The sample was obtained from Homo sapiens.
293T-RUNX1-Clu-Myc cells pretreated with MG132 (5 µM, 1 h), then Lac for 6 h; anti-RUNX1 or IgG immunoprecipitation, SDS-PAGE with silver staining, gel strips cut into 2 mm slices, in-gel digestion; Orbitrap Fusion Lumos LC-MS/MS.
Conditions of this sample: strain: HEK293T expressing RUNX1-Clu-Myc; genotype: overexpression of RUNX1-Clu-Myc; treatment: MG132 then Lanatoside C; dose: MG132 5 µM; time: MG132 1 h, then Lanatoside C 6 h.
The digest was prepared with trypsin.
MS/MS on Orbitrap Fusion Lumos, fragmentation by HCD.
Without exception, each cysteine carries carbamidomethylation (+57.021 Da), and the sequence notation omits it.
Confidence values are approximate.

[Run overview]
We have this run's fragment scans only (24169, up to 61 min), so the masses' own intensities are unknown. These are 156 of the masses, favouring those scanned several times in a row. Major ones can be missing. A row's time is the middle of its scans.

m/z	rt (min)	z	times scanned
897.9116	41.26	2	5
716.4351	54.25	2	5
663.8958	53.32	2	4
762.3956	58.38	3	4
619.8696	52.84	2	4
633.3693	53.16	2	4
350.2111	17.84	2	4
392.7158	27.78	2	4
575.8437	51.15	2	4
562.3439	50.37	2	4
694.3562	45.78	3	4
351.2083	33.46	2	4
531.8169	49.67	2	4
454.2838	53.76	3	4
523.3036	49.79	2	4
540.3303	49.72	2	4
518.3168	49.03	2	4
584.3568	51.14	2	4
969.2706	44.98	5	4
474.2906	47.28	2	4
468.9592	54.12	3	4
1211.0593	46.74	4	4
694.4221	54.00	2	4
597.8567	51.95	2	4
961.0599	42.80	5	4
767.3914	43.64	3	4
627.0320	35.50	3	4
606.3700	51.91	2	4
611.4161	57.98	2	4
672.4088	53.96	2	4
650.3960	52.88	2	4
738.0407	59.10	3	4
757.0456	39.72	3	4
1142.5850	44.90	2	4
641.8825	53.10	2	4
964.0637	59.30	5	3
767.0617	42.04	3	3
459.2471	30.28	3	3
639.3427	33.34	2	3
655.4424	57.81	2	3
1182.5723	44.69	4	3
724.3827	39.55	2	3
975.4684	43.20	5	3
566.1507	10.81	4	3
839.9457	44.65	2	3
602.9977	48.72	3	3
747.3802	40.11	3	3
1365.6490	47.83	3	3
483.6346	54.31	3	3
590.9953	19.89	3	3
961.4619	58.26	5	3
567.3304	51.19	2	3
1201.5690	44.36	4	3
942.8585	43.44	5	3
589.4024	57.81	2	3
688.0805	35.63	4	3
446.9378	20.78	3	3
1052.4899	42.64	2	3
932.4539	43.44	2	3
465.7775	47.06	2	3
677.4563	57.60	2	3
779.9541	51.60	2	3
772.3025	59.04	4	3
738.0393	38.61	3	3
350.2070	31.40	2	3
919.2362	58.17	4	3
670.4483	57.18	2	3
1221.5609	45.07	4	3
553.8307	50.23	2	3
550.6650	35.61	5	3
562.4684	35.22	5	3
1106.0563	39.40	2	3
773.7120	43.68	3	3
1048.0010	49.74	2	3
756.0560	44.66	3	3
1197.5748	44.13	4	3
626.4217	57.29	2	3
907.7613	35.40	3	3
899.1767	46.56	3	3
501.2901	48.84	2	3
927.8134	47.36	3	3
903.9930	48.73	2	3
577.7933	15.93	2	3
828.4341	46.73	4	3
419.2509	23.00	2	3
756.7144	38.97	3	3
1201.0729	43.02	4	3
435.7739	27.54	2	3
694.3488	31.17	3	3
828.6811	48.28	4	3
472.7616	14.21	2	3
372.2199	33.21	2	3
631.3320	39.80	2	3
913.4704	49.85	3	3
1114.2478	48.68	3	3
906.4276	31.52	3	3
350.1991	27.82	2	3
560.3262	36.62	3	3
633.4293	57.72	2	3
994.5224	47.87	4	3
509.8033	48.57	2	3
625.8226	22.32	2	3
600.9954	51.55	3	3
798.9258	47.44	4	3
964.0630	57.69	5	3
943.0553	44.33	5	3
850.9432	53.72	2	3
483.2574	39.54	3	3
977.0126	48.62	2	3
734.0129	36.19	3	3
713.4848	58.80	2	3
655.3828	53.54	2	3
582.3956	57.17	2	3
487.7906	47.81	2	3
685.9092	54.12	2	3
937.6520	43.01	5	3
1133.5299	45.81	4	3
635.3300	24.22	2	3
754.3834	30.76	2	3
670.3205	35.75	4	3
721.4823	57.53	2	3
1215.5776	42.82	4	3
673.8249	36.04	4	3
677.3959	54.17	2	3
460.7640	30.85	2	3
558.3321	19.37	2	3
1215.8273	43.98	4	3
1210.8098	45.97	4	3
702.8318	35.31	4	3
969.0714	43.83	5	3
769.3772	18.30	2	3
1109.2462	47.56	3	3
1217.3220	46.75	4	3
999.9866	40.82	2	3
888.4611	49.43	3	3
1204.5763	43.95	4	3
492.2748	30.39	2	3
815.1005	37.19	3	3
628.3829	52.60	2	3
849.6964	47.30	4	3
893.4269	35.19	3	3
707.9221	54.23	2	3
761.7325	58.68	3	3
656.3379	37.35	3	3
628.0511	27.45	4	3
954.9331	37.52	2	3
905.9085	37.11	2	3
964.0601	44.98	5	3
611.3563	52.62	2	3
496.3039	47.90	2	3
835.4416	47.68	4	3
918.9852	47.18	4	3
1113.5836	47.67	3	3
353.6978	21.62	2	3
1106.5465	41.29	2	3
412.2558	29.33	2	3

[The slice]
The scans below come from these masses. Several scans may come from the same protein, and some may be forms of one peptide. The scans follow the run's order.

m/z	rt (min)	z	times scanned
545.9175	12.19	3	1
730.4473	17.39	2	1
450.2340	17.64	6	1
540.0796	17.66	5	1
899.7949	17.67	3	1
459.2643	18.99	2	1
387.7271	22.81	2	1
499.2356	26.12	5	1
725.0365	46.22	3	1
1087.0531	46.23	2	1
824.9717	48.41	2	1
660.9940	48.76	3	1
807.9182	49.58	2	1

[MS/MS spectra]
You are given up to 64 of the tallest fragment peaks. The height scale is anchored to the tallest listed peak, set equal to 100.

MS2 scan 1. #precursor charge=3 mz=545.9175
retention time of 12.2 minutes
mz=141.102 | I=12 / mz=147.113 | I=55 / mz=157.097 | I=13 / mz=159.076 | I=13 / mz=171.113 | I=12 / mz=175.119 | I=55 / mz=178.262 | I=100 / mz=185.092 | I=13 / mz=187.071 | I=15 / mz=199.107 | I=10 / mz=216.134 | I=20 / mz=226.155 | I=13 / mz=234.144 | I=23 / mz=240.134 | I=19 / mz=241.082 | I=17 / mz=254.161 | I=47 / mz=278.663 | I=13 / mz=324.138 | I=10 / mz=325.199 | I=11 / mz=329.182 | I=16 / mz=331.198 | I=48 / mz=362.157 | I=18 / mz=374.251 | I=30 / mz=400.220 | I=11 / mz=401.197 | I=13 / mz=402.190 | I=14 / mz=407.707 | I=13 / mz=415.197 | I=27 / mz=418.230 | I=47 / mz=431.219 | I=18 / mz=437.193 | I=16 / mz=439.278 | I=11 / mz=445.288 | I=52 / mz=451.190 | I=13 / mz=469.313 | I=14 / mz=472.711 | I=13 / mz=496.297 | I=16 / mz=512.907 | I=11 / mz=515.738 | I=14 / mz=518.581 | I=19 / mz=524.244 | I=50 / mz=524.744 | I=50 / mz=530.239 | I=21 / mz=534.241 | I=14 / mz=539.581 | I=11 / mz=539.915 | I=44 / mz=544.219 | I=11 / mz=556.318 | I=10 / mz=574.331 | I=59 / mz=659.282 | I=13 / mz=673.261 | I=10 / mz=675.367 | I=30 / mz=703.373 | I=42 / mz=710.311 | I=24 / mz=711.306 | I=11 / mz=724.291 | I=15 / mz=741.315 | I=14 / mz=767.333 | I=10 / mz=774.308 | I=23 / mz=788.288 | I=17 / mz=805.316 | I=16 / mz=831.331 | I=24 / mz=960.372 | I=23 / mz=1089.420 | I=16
Potential peptides:
1. QM(+15.99)REEDQEEAAKR (very high)
Protein: Ribosome biogenesis regulatory protein homolog (RRS1, Q15050)
Assigned peaks: y1 (175.119); y5-H2O++ (278.663); y3 (374.251); int EAAK (400.220); y7-NH3++ (407.707); int REE (415.197); y4 (445.288); parent-H2O+++ (539.915); b4-NH3 (544.219); y5-H2O (556.318); y5 (574.331); b5-NH3 (673.261); y6 (703.373); b6-CH4SO (741.315); b6-NH3 (788.288); b6 (805.316)
Apparently also in the isolation window: RPM(+15.99)EEDGEEKSPSK (3+, m/z 545.58): y1 (147.113); y2 (234.144); b2 (254.161); y3 (331.198); b3 (401.197); y4 (418.230); b4 (530.239); b5 (659.282); y6 (675.367); b6 (774.308); b7 (831.331); b8 (960.372); b9 (1089.420)

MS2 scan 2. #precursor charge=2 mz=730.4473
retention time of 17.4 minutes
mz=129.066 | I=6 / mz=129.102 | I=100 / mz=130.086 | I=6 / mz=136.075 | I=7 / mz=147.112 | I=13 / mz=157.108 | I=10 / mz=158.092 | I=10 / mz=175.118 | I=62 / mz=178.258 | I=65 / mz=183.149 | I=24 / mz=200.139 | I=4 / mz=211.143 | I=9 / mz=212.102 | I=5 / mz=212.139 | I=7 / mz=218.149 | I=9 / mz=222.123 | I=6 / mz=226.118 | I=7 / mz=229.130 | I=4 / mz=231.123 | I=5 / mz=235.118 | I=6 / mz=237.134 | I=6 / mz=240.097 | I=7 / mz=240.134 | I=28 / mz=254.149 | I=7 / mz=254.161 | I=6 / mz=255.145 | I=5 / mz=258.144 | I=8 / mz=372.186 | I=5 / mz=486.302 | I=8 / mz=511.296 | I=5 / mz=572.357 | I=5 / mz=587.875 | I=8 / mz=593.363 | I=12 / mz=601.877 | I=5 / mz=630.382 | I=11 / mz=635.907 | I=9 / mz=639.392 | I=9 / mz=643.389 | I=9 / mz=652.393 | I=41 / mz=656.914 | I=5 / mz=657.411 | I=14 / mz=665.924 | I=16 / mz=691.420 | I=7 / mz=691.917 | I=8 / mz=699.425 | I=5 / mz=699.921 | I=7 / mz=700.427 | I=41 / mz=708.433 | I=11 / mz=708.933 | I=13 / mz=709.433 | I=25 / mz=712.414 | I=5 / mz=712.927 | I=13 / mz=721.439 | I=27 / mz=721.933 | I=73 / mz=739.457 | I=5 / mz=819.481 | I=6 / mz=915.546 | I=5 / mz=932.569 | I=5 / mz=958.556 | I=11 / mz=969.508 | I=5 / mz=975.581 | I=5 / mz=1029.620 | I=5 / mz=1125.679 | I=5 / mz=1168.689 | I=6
Potential peptides:
1. EKPLPRPRPLTR (high)
Protein: Ribosome biogenesis regulatory protein homolog (RRS1, Q15050)
Assigned peaks: y1-H2O (157.108); y1-NH3 (158.092); y1 (175.118); b2-H2O (240.134); b2 (258.144); y4 (486.302); y10-NH3++ (593.363); y10++ (601.877); b11++ (643.389); y11-H2O++ (656.914); y11-NH3++ (657.411); y11++ (665.924); b6 (721.439); parent-NH3++ (721.933); y6 (739.457); y8-NH3 (975.581)

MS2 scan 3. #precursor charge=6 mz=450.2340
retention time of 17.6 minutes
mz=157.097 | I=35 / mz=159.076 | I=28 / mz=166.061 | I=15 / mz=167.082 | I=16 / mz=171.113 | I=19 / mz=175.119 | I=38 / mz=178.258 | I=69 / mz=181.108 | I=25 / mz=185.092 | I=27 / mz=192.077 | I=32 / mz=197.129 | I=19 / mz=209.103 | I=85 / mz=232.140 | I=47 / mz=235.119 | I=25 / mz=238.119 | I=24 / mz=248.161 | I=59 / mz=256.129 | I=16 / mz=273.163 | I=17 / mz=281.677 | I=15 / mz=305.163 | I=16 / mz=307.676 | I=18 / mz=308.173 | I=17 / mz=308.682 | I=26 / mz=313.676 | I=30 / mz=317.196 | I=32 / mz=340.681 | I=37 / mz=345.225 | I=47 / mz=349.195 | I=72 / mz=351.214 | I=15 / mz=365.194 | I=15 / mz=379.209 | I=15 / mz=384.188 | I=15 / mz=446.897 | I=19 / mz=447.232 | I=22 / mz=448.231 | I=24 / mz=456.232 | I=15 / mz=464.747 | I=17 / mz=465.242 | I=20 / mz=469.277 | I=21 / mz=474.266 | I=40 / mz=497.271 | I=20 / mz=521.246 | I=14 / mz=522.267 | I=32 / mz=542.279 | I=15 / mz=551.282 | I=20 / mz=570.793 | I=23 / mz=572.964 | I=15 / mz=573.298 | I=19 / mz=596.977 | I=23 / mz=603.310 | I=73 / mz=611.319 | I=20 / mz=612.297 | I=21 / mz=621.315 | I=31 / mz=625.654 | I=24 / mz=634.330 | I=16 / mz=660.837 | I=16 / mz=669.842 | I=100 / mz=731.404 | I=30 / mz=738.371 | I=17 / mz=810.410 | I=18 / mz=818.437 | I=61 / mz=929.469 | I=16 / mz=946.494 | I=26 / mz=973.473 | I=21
Potential peptides:
1. AHKM(+15.99)QLPSAAGLHPTGHQSKEELGR (very high)
Protein: Ribosome biogenesis regulatory protein homolog (RRS1, Q15050)
Assigned peaks: int PS-CO (157.097); int SA (159.076); int PS-H2O (167.082); int GL (171.113); y1 (175.119); a2 (181.108); int PS (185.092); b2 (209.103); y2 (232.140); int HP (235.119); int PSA-H2O (238.119); int PSA (256.129); int GLH (308.173); y3 (345.225); int AGLH (379.209); int PSAAG (384.188); y12+++ (446.897); parent-H2O^6 (447.232); y8-H2O++ (464.747); y8-NH3++ (465.242); y4 (474.266); int PSAAGL (497.271); int PTGHQ (521.246); y9++ (542.279); y10++ (570.793); y16+++ (572.964); y16+++ iso1 (573.298); y5 (603.310); b12++ (611.319); b5 (612.297); y11++ (621.315); y18+++ (625.654); y12-H2O++ (660.837); y12++ (669.842); y6 (731.404); y13++ (738.371); y7 (818.437); y8-NH3 (929.469); y8 (946.494)

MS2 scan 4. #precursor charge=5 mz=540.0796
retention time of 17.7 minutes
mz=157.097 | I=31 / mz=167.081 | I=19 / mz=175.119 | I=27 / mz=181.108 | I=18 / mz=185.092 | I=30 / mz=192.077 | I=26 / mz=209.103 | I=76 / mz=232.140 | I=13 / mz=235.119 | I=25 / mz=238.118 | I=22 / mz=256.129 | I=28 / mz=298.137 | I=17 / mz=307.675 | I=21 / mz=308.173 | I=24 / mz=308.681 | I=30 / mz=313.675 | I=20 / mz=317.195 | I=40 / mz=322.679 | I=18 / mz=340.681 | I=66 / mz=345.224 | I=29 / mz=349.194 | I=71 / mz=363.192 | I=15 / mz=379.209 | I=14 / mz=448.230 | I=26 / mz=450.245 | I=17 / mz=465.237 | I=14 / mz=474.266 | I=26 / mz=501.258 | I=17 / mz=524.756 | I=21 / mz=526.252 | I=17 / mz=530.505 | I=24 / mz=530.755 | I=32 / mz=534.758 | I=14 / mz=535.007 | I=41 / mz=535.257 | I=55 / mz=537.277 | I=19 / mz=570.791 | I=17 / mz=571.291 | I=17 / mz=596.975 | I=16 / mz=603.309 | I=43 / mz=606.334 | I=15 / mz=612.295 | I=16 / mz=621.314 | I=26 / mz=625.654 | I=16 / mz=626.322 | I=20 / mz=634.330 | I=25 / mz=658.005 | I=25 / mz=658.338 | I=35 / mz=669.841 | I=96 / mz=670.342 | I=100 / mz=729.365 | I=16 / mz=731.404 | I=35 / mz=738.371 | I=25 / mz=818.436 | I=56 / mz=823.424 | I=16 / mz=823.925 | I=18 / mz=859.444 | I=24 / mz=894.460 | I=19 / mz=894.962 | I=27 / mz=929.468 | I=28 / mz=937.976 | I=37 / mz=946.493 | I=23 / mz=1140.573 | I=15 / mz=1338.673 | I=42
Same neutral mass as scan 3, in a different charge state and at about the same time. Shared peaks include scan 3's y6, y7, y8, y10++, y11++, y12++, y13++ and y18+++.
Potential peptides:
1. AHKM(+15.99)QLPSAAGLHPTGHQSKEELGR (very high)
Protein: Ribosome biogenesis regulatory protein homolog (RRS1, Q15050)
Assigned peaks: int PS-CO (157.097); int PS-H2O (167.081); y1 (175.119); a2 (181.108); int PS (185.092); b2 (209.103); y2 (232.140); int HP (235.119); int PSA-H2O (238.118); int PSA (256.129); b5-NH3++ (298.137); int GLH (308.173); y3 (345.224); b6++ (363.192); int AGLH (379.209); y8-NH3++ (465.237); y4 (474.266); y10++ (570.791); y10++ iso1 (571.291); y5 (603.309); b5 (612.295); y11++ (621.314); y18+++ (625.654); y19+++ (658.005); y19+++ iso1 (658.338); y12++ (669.841); y12++ iso1 (670.342); y13-H2O++ (729.365); y6 (731.404); y13++ (738.371); y7 (818.436); y15++ (823.424); y15++ iso1 (823.925); y17++ (894.460); y17++ iso1 (894.962); y8-NH3 (929.468); y18++ (937.976); y8 (946.493); y10 (1140.573); y12 (1338.673)

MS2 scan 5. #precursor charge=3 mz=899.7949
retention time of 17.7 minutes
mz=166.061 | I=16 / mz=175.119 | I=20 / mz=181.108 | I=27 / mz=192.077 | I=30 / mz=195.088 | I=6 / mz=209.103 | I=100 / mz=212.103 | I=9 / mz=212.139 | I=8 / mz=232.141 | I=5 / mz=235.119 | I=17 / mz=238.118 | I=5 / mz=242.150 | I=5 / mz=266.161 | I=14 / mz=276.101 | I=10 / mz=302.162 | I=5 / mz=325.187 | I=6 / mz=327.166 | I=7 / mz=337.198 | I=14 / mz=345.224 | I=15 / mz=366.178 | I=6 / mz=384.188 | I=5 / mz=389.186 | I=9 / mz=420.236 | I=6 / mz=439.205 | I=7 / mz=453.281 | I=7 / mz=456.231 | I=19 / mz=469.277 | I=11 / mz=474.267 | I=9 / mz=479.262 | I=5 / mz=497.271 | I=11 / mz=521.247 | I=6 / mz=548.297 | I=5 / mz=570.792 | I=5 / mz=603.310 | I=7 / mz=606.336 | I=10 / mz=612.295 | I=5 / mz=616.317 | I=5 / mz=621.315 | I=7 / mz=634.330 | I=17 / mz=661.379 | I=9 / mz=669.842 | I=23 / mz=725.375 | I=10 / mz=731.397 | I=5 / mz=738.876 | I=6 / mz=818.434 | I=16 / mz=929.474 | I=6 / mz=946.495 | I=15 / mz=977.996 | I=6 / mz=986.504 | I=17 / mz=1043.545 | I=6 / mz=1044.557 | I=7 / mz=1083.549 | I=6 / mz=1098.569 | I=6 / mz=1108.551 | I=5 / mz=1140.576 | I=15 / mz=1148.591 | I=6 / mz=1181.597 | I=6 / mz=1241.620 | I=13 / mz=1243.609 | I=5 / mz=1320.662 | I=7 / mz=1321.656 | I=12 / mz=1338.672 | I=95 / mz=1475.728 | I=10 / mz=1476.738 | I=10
Potential peptides:
1. AHKM(+15.99)QLPSAAGLHPTGHQSKEELGR at M+1 (very high)
Protein: Ribosome biogenesis regulatory protein homolog (RRS1, Q15050)
Assigned peaks: y1 (175.119); a2 (181.108); int GH (195.088); b2 (209.103); y2 (232.141); int HP (235.119); int QL (242.150); int HK (266.161); int M(+15.99)Q (276.101); y5++ (302.162); int PSAA (327.166); b3 (337.198); y3 (345.224); int PSAAG (384.188); int M(+15.99)QL (389.186); b4-CH4SO (420.236); y4 (474.267); int PSAAGL (497.271); int PTGHQ (521.247); b5-CH4SO (548.297); y10++ (570.792); y5 (603.310); b5 (612.295); y11++ (621.315); b6-CH4SO (661.379); y12++ (669.842); b6 (725.375); y7 (818.434); y8-NH3 (929.474); y8 (946.495); y19-NH3++ (977.996); y19++ (986.504); b11-CH4SO (1044.557); y9 (1083.549); y21-NH3++ (1098.569); b11 (1108.551); y10 (1140.576); y11 (1241.620); y12-H2O (1320.662); y12-NH3 (1321.656); y12 (1338.672); y13 (1475.728); y13 iso1 (1476.738)

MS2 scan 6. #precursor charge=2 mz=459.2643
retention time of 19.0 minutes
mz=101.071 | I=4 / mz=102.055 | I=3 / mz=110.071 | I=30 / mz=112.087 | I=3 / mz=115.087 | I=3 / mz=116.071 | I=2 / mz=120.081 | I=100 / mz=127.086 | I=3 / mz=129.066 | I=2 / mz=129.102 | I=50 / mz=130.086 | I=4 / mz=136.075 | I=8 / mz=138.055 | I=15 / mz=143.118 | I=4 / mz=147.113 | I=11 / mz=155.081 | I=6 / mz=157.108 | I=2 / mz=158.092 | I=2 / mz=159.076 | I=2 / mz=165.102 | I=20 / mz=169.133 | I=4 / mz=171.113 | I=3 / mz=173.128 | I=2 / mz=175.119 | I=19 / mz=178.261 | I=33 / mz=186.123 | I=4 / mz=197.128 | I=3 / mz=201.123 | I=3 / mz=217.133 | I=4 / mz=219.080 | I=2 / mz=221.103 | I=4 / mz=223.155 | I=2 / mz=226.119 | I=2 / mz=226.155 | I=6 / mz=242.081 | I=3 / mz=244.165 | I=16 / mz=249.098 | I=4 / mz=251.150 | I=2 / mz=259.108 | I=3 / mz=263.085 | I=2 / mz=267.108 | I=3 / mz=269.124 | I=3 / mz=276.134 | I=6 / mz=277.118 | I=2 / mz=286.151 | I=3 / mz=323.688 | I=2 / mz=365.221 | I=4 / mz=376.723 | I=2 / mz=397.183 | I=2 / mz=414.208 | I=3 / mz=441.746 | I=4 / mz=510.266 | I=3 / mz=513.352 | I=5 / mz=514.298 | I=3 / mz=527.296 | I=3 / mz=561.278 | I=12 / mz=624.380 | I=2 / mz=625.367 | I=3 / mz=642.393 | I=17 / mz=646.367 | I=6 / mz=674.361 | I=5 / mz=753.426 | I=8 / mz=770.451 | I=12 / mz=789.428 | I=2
Potential peptides:
1. FQERLPK (very high)
Protein: Ribosome biogenesis regulatory protein homolog (RRS1, Q15050)
Assigned peaks: imm(Q) (101.071); imm(E) (102.055); imm(R-NH3) (112.087); imm(F) (120.081); y1-H2O (129.102); y1-NH3 (130.086); y1 (147.113); y2-H2O (226.155); y2 (244.165); b2-NH3 (259.108); b2 (276.134); int ER (286.151); y6-H2O++ (376.723); int QER (414.208); y4 (513.352); int QERL (527.296); b4 (561.278); y5-H2O (624.380); y5-NH3 (625.367); y5 (642.393); a5 (646.367); b5 (674.361); y6-NH3 (753.426); y6 (770.451)

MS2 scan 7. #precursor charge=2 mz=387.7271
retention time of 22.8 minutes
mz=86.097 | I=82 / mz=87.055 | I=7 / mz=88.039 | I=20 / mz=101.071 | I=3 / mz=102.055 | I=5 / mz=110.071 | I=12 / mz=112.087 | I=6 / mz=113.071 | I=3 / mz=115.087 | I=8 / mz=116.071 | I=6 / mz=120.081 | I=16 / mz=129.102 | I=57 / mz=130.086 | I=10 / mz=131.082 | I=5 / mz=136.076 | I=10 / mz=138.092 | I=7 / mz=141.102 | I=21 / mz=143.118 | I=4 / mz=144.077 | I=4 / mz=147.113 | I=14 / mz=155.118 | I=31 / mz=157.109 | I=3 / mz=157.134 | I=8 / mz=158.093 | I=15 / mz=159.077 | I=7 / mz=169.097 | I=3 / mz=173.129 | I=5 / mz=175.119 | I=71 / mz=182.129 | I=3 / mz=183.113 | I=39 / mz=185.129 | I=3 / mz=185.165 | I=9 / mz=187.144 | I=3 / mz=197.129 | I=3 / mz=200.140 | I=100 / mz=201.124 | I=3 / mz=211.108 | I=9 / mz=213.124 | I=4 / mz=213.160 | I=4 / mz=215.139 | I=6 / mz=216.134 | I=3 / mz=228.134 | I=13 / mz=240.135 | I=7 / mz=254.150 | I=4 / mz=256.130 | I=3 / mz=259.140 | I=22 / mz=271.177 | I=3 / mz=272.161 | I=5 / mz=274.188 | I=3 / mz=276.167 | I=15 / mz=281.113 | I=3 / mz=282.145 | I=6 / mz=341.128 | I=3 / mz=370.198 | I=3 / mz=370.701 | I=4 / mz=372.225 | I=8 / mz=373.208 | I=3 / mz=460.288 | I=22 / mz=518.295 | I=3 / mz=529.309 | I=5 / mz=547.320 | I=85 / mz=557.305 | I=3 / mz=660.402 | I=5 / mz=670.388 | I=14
Potential peptides:
1. NLSALTR (high)
Protein: ATP-dependent DNA helicase DDX31 (DDX31, Q9H8H2)
Assigned peaks: imm(L/I) (86.097); a1 (87.055); imm(R-NH3) (112.087); int SA-CO (131.082); y1-H2O (157.109); int AL-CO (157.134); y1-NH3 (158.093); int SA (159.077); int LS-CO (173.129); y1 (175.119); int LS-H2O (183.113); int AL (185.129); int LT-CO (187.144); int LT-H2O (197.129); a2 (200.140); int LS (201.124); b2-NH3 (211.108); int LT (215.139); b2 (228.134); int LSA-H2O (254.150); y2-NH3 (259.140); int LSA (272.161); y2 (276.167); y3-NH3 (372.225); int SALT (373.208); y4 (460.288); y5-H2O (529.309); y5 (547.320); y6 (660.402)

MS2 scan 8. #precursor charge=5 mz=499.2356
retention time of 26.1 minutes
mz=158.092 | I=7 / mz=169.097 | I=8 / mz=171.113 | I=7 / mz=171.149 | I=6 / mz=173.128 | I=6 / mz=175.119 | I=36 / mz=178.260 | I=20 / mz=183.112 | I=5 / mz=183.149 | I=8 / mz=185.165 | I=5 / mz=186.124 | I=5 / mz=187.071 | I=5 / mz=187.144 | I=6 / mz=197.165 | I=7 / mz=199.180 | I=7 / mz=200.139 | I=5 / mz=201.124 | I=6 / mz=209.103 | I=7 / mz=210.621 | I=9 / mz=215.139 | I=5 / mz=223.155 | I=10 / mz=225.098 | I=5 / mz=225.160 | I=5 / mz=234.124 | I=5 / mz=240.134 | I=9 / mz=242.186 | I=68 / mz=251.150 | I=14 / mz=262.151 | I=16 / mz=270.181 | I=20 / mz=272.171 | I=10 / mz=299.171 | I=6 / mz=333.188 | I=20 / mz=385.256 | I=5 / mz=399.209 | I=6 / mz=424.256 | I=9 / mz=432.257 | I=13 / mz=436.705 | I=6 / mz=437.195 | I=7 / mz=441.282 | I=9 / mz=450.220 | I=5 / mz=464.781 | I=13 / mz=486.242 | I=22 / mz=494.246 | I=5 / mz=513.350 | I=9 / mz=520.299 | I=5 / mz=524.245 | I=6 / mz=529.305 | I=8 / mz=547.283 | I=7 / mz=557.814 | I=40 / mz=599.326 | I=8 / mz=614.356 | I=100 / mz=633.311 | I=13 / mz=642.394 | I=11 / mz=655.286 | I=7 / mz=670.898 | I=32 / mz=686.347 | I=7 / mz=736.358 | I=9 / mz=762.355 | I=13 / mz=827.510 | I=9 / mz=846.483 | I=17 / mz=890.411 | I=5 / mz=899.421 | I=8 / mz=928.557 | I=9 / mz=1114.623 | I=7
Potential peptides:
1. LHGGM(+15.99)EQEERTAVFQEFSHSR at M+1 (high)
Protein: ATP-dependent DNA helicase DDX31 (DDX31, Q9H8H2)
Assigned peaks: y1-NH3 (158.092); y1 (175.119); a2 (223.155); b2 (251.150); y2 (262.151); y3 (399.209); y7-H2O++ (436.705); y7-NH3++ (437.195); y4 (486.242); y5 (633.311); y6 (762.355); y7 (890.411)

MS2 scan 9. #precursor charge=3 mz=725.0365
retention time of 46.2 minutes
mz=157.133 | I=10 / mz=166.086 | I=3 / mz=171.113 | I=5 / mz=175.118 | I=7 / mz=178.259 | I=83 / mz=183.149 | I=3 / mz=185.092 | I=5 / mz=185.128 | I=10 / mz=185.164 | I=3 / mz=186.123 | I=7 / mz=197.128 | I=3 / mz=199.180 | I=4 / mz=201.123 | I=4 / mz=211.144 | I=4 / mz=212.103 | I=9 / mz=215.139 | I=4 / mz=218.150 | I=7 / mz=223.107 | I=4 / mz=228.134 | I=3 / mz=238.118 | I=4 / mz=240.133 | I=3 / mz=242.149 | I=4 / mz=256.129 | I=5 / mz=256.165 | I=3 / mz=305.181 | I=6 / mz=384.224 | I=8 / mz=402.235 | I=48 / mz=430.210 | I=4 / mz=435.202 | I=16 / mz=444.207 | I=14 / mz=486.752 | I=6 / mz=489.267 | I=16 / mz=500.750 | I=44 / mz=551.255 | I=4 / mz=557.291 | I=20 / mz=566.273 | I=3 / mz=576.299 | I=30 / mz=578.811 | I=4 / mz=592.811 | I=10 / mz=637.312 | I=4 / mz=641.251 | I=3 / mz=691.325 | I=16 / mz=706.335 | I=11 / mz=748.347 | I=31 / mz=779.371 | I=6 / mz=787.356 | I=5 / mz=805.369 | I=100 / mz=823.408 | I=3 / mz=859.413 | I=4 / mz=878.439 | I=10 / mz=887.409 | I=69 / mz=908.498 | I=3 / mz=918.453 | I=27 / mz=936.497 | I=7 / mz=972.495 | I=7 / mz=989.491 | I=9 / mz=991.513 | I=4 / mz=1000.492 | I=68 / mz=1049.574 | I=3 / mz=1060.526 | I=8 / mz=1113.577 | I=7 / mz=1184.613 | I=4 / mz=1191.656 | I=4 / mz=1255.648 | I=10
Potential peptides:
1. M(+15.99)RYVASYLLAALGGN(+0.98)SSPSAK (very high)
Protein: Large ribosomal subunit protein P2 (RPLP2, P05387)
Assigned peaks: int LA-CO (157.133); int VA (171.113); int SP (185.092); int LA (185.128); y2-NH3 (201.123); y2 (218.150); int LGG (228.134); int PSA-H2O (238.118); int ALG (242.149); int PSA (256.129); int LAA (256.165); y3 (305.181); y4-H2O (384.224); y4 (402.235); b7-H2O++ (435.202); b7++ (444.207); y5 (489.267); b8++ (500.750); b9++ (557.291); b4 (566.273); y6 (576.299); b10++ (592.811); b5 (637.312); y7 (691.325); b6-H2O (706.335); y8 (748.347); y9-H2O (787.356); y9 (805.369); b7-CH4SO (823.408); a7 (859.413); b7 (887.409); y10 (918.453); b8-CH4SO (936.497); a8 (972.495); y11 (989.491); b8 (1000.492); b9-CH4SO (1049.574); y12 (1060.526); b9 (1113.577); b10 (1184.613); b11-CH4SO (1191.656); b11 (1255.648)

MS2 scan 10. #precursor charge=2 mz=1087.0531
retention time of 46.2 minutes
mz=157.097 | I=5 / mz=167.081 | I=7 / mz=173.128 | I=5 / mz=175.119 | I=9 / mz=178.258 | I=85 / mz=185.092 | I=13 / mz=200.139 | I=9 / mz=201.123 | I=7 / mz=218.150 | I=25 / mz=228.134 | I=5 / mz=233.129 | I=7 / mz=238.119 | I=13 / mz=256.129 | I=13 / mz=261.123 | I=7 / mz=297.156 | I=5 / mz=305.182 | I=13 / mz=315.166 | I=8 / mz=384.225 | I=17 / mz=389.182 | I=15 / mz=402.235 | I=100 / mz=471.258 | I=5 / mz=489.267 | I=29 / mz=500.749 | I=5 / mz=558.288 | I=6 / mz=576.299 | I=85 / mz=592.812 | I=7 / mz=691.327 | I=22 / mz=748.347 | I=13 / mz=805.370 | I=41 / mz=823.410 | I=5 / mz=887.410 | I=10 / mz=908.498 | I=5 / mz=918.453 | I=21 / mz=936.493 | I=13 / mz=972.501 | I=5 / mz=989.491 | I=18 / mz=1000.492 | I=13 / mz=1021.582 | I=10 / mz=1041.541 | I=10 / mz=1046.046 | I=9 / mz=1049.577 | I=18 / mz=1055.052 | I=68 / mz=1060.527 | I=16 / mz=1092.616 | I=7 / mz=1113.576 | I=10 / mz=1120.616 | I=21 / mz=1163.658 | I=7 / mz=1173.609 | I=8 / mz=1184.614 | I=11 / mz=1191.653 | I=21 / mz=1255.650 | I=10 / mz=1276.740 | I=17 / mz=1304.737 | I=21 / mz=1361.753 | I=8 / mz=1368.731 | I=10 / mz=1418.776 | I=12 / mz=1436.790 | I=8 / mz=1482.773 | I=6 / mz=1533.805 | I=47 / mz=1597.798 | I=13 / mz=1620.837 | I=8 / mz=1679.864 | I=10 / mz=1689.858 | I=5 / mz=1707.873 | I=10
Same neutral mass as scan 9, in a different charge state and at about the same time. The peaks in common include scan 9's y5, y6, y7, y8, y9, y10, y11 and y12.
Potential peptides:
1. M(+15.99)RYVASYLLAALGGN(+0.98)SSPSAK (very high)
Protein: Large ribosomal subunit protein P2 (RPLP2, P05387)
Assigned peaks: int SP-CO (157.097); int SP-H2O (167.081); int SP (185.092); y2-H2O (200.139); y2-NH3 (201.123); y2 (218.150); int LGG (228.134); int PSA-H2O (238.119); int PSA (256.129); y3 (305.182); y4-H2O (384.225); y4 (402.235); y5-H2O (471.258); y5 (489.267); y6-H2O (558.288); y6 (576.299); b10++ (592.812); y7 (691.327); y8 (748.347); y9 (805.370); b7-CH4SO (823.410); b7 (887.410); y10 (918.453); b8-CH4SO (936.493); a8 (972.501); y11 (989.491); b8 (1000.492); b9-CH4SO (1049.577); parent-CH4SO++ (1055.052); y12 (1060.527); b9 (1113.576); b10-CH4SO (1120.616); y13 (1173.609); b10 (1184.614); b11-CH4SO (1191.653); b11 (1255.650); b12-CH4SO (1304.737); b13-CH4SO (1361.753); b12 (1368.731); b14-CH4SO (1418.776); b14 (1482.773); b15-CH4SO (1533.805); b15 (1597.798); b16-CH4SO (1620.837); y18-NH3 (1689.858); b17-CH4SO (1707.873)

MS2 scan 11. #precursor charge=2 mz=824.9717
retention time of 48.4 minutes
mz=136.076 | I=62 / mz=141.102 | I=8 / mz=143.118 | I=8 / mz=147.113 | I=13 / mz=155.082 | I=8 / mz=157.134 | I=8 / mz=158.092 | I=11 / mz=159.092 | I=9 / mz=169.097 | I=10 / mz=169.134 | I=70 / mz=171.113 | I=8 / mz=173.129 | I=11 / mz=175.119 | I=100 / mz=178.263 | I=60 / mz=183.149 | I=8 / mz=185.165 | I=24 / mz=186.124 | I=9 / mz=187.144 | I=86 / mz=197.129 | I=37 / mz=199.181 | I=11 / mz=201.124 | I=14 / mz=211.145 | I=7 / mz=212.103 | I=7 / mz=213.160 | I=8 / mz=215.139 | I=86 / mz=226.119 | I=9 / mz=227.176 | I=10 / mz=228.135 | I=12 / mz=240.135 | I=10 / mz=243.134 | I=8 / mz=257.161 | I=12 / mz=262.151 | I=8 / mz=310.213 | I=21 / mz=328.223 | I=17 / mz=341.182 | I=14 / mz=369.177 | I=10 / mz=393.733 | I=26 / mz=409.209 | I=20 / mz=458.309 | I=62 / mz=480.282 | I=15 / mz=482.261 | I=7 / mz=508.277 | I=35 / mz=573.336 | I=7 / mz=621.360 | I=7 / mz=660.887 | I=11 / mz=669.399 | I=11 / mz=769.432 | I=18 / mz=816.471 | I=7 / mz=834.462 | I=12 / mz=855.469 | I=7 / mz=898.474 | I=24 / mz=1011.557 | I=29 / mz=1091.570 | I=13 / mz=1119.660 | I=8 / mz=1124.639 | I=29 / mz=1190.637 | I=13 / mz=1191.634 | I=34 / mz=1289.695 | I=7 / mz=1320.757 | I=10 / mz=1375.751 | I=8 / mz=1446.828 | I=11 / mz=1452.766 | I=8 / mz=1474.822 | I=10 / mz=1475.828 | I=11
Potential peptides:
1. (-17.03)-QSIPVLLEGRDALVR (very high)
Protein: ATP-dependent DNA helicase DDX31 (DDX31, Q9H8H2)
Assigned peaks: y1-NH3 (158.092); y1 (175.119); y2-NH3 (257.161); int IPV (310.213); y7++ (393.733); b4 (409.209); y4 (458.309); a5 (480.282); b5 (508.277); y5 (573.336); b6 (621.360); y12-NH3++ (660.887); y12++ (669.399); y7-NH3 (769.432); y8-NH3 (898.474); y9-NH3 (1011.557); y10-NH3 (1124.639); b11 (1191.634); y12-NH3 (1320.757); b13 (1375.751); a14 (1446.828); b14 (1474.822); b14 iso1 (1475.828)

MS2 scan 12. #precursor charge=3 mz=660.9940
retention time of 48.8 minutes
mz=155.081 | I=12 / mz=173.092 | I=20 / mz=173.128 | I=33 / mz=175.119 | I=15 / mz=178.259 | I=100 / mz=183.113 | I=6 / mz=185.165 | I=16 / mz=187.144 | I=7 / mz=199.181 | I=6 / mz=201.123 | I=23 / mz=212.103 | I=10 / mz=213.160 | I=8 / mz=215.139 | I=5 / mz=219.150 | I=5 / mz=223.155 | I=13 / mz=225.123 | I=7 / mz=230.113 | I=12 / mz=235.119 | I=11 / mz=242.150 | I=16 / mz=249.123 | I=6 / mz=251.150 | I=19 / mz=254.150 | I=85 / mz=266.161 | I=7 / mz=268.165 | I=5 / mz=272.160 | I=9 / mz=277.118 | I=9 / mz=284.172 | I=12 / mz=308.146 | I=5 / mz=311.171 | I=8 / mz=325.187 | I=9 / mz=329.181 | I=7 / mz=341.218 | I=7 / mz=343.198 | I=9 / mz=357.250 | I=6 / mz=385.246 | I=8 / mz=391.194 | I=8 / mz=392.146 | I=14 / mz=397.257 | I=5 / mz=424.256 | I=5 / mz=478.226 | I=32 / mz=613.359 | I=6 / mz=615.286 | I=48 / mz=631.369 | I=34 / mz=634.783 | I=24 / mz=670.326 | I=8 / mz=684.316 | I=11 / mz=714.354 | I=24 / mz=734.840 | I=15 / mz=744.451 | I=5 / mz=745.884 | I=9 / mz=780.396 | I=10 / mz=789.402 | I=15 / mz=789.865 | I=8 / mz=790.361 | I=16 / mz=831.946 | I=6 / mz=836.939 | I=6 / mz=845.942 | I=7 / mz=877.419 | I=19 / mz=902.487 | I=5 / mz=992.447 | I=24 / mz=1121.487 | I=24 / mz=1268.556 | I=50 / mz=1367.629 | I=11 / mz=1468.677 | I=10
Potential peptides:
1. ATVLQTVFEDYVHSSER (very high)
Protein: ATP-dependent DNA helicase DDX31 (DDX31, Q9H8H2)
Assigned peaks: b2-H2O (155.081); b2 (173.092); int TV-CO (173.128); y1 (175.119); int TV-H2O (183.113); int VL-CO (185.165); int TV (201.123); int QT-H2O (212.103); int VL (213.160); int QT (230.113); int LQ (242.150); int FE-CO (249.123); b3-H2O (254.150); b3 (272.160); int FE (277.118); y5++ (308.146); int QTV-H2O (311.171); int LQT-H2O (325.187); int QTV (329.181); int VLQ (341.218); int LQT (343.198); a4 (357.250); b4 (385.246); y3 (391.194); int FED (392.146); y4 (478.226); y5 (615.286); y10++ (634.783); y11++ (684.316); y6 (714.354); y12++ (734.840); y13-H2O++ (789.865); y13-NH3++ (790.361); y7 (877.419); y8 (992.447); y9 (1121.487); y10 (1268.556); y11 (1367.629); y12 (1468.677)

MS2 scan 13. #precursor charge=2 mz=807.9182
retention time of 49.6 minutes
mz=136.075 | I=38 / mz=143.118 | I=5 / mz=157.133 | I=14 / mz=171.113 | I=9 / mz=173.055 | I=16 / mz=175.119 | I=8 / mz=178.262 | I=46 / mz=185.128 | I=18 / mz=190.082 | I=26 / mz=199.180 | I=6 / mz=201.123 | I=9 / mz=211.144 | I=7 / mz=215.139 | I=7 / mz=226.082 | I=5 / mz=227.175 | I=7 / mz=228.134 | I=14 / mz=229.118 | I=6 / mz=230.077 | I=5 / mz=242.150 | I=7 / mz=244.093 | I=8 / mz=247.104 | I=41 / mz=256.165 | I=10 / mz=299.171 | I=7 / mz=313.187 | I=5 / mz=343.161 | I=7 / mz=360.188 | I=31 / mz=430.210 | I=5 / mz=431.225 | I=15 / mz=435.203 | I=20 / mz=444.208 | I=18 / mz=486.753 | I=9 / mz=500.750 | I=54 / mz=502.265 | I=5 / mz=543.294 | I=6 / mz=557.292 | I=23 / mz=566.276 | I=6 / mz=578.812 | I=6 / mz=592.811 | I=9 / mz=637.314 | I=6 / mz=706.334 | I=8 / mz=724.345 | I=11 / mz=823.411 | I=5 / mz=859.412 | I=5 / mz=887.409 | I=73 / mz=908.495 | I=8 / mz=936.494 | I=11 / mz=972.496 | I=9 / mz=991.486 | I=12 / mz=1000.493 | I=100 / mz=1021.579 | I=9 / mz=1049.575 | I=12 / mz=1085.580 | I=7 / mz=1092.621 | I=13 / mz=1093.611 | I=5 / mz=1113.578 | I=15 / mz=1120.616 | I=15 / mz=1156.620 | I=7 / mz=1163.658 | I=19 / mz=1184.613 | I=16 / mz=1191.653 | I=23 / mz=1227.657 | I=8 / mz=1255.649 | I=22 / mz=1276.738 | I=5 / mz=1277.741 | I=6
Relative to scan 9, the neutral mass is about 558.27 Da lighter. The peaks in common include scan 9's b7++, b8, b8++, b9, b9++, b10, b10++ and b11. Moved by the same mass: that scan's y8 to 190.082 (y2 here), y9 to 247.104 (y3 here), y10 to 360.188 (y4 here), y11 to 431.225 (y5 here), y12 to 502.265 (y6 here).
Potential peptides:
1. M(+15.99)RYVASYLLAALGGN (very high)
Protein: Large ribosomal subunit protein P2 (RPLP2, P05387)
Assigned peaks: imm(Y) (136.075); int VA-CO (143.118); int LA-CO (157.133); int VA (171.113); y2-NH3 (173.055); int LA (185.128); y2 (190.082); int LL-CO (199.180); int LL (227.175); int LGG (228.134); y3-NH3 (230.077); int ALG (242.150); y3 (247.104); int LAA (256.165); int ALGG (299.171); int AALG (313.187); y4-NH3 (343.161); y4 (360.188); y5 (431.225); b7-H2O++ (435.203); b7++ (444.208); b8++ (500.750); y6 (502.265); b9++ (557.292); b4 (566.276); b10++ (592.811); b5 (637.314); b6-H2O (706.334); b6 (724.345); b7-CH4SO (823.411); a7 (859.412); b7 (887.409); b8-CH4SO (936.494); a8 (972.496); b8 (1000.493); b9-CH4SO (1049.575); a9 (1085.580); b9 (1113.578); b10-CH4SO (1120.616); a10 (1156.620); b10 (1184.613); b11-CH4SO (1191.653); a11 (1227.657); b11 (1255.649)

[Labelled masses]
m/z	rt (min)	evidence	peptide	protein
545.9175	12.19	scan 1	QM(+15.99)REEDQEEAAKR	RRS1
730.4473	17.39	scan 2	EKPLPRPRPLTR	RRS1
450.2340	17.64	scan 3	AHKM(+15.99)QLPSAAGLHPTGHQSKEELGR	RRS1
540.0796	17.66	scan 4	AHKM(+15.99)QLPSAAGLHPTGHQSKEELGR	RRS1
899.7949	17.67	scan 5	AHKM(+15.99)QLPSAAGLHPTGHQSKEELGR at M+1	RRS1
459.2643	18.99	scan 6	FQERLPK	RRS1
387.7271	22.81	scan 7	NLSALTR	DDX31
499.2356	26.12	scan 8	LHGGM(+15.99)EQEERTAVFQEFSHSR at M+1	DDX31
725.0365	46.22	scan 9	M(+15.99)RYVASYLLAALGGN(+0.98)SSPSAK	RPLP2
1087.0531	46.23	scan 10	M(+15.99)RYVASYLLAALGGN(+0.98)SSPSAK	RPLP2
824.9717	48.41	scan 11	(-17.03)-QSIPVLLEGRDALVR	DDX31
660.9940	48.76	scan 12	ATVLQTVFEDYVHSSER	DDX31
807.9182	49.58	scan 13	M(+15.99)RYVASYLLAALGGN	RPLP2

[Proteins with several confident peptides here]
- Scans 1, 2, 3, 4, 5 and 6: 4 peptides of Ribosome biogenesis regulatory protein homolog (RRS1, Q15050). These scans cover residues 102-113, 196-220, 235-241 and 291-303 of its 365 residues.
- Scans 7, 8, 11 and 12: 4 peptides of ATP-dependent DNA helicase DDX31 (DDX31, Q9H8H2). These scans cover residues 260-274, 558-578, 690-706 and 755-761 of its 851 residues.
- Scans 9, 10 and 13: 2 peptides of Large ribosomal subunit protein P2 (RPLP2, P05387). These scans cover residues 1-21 of its 115 residues.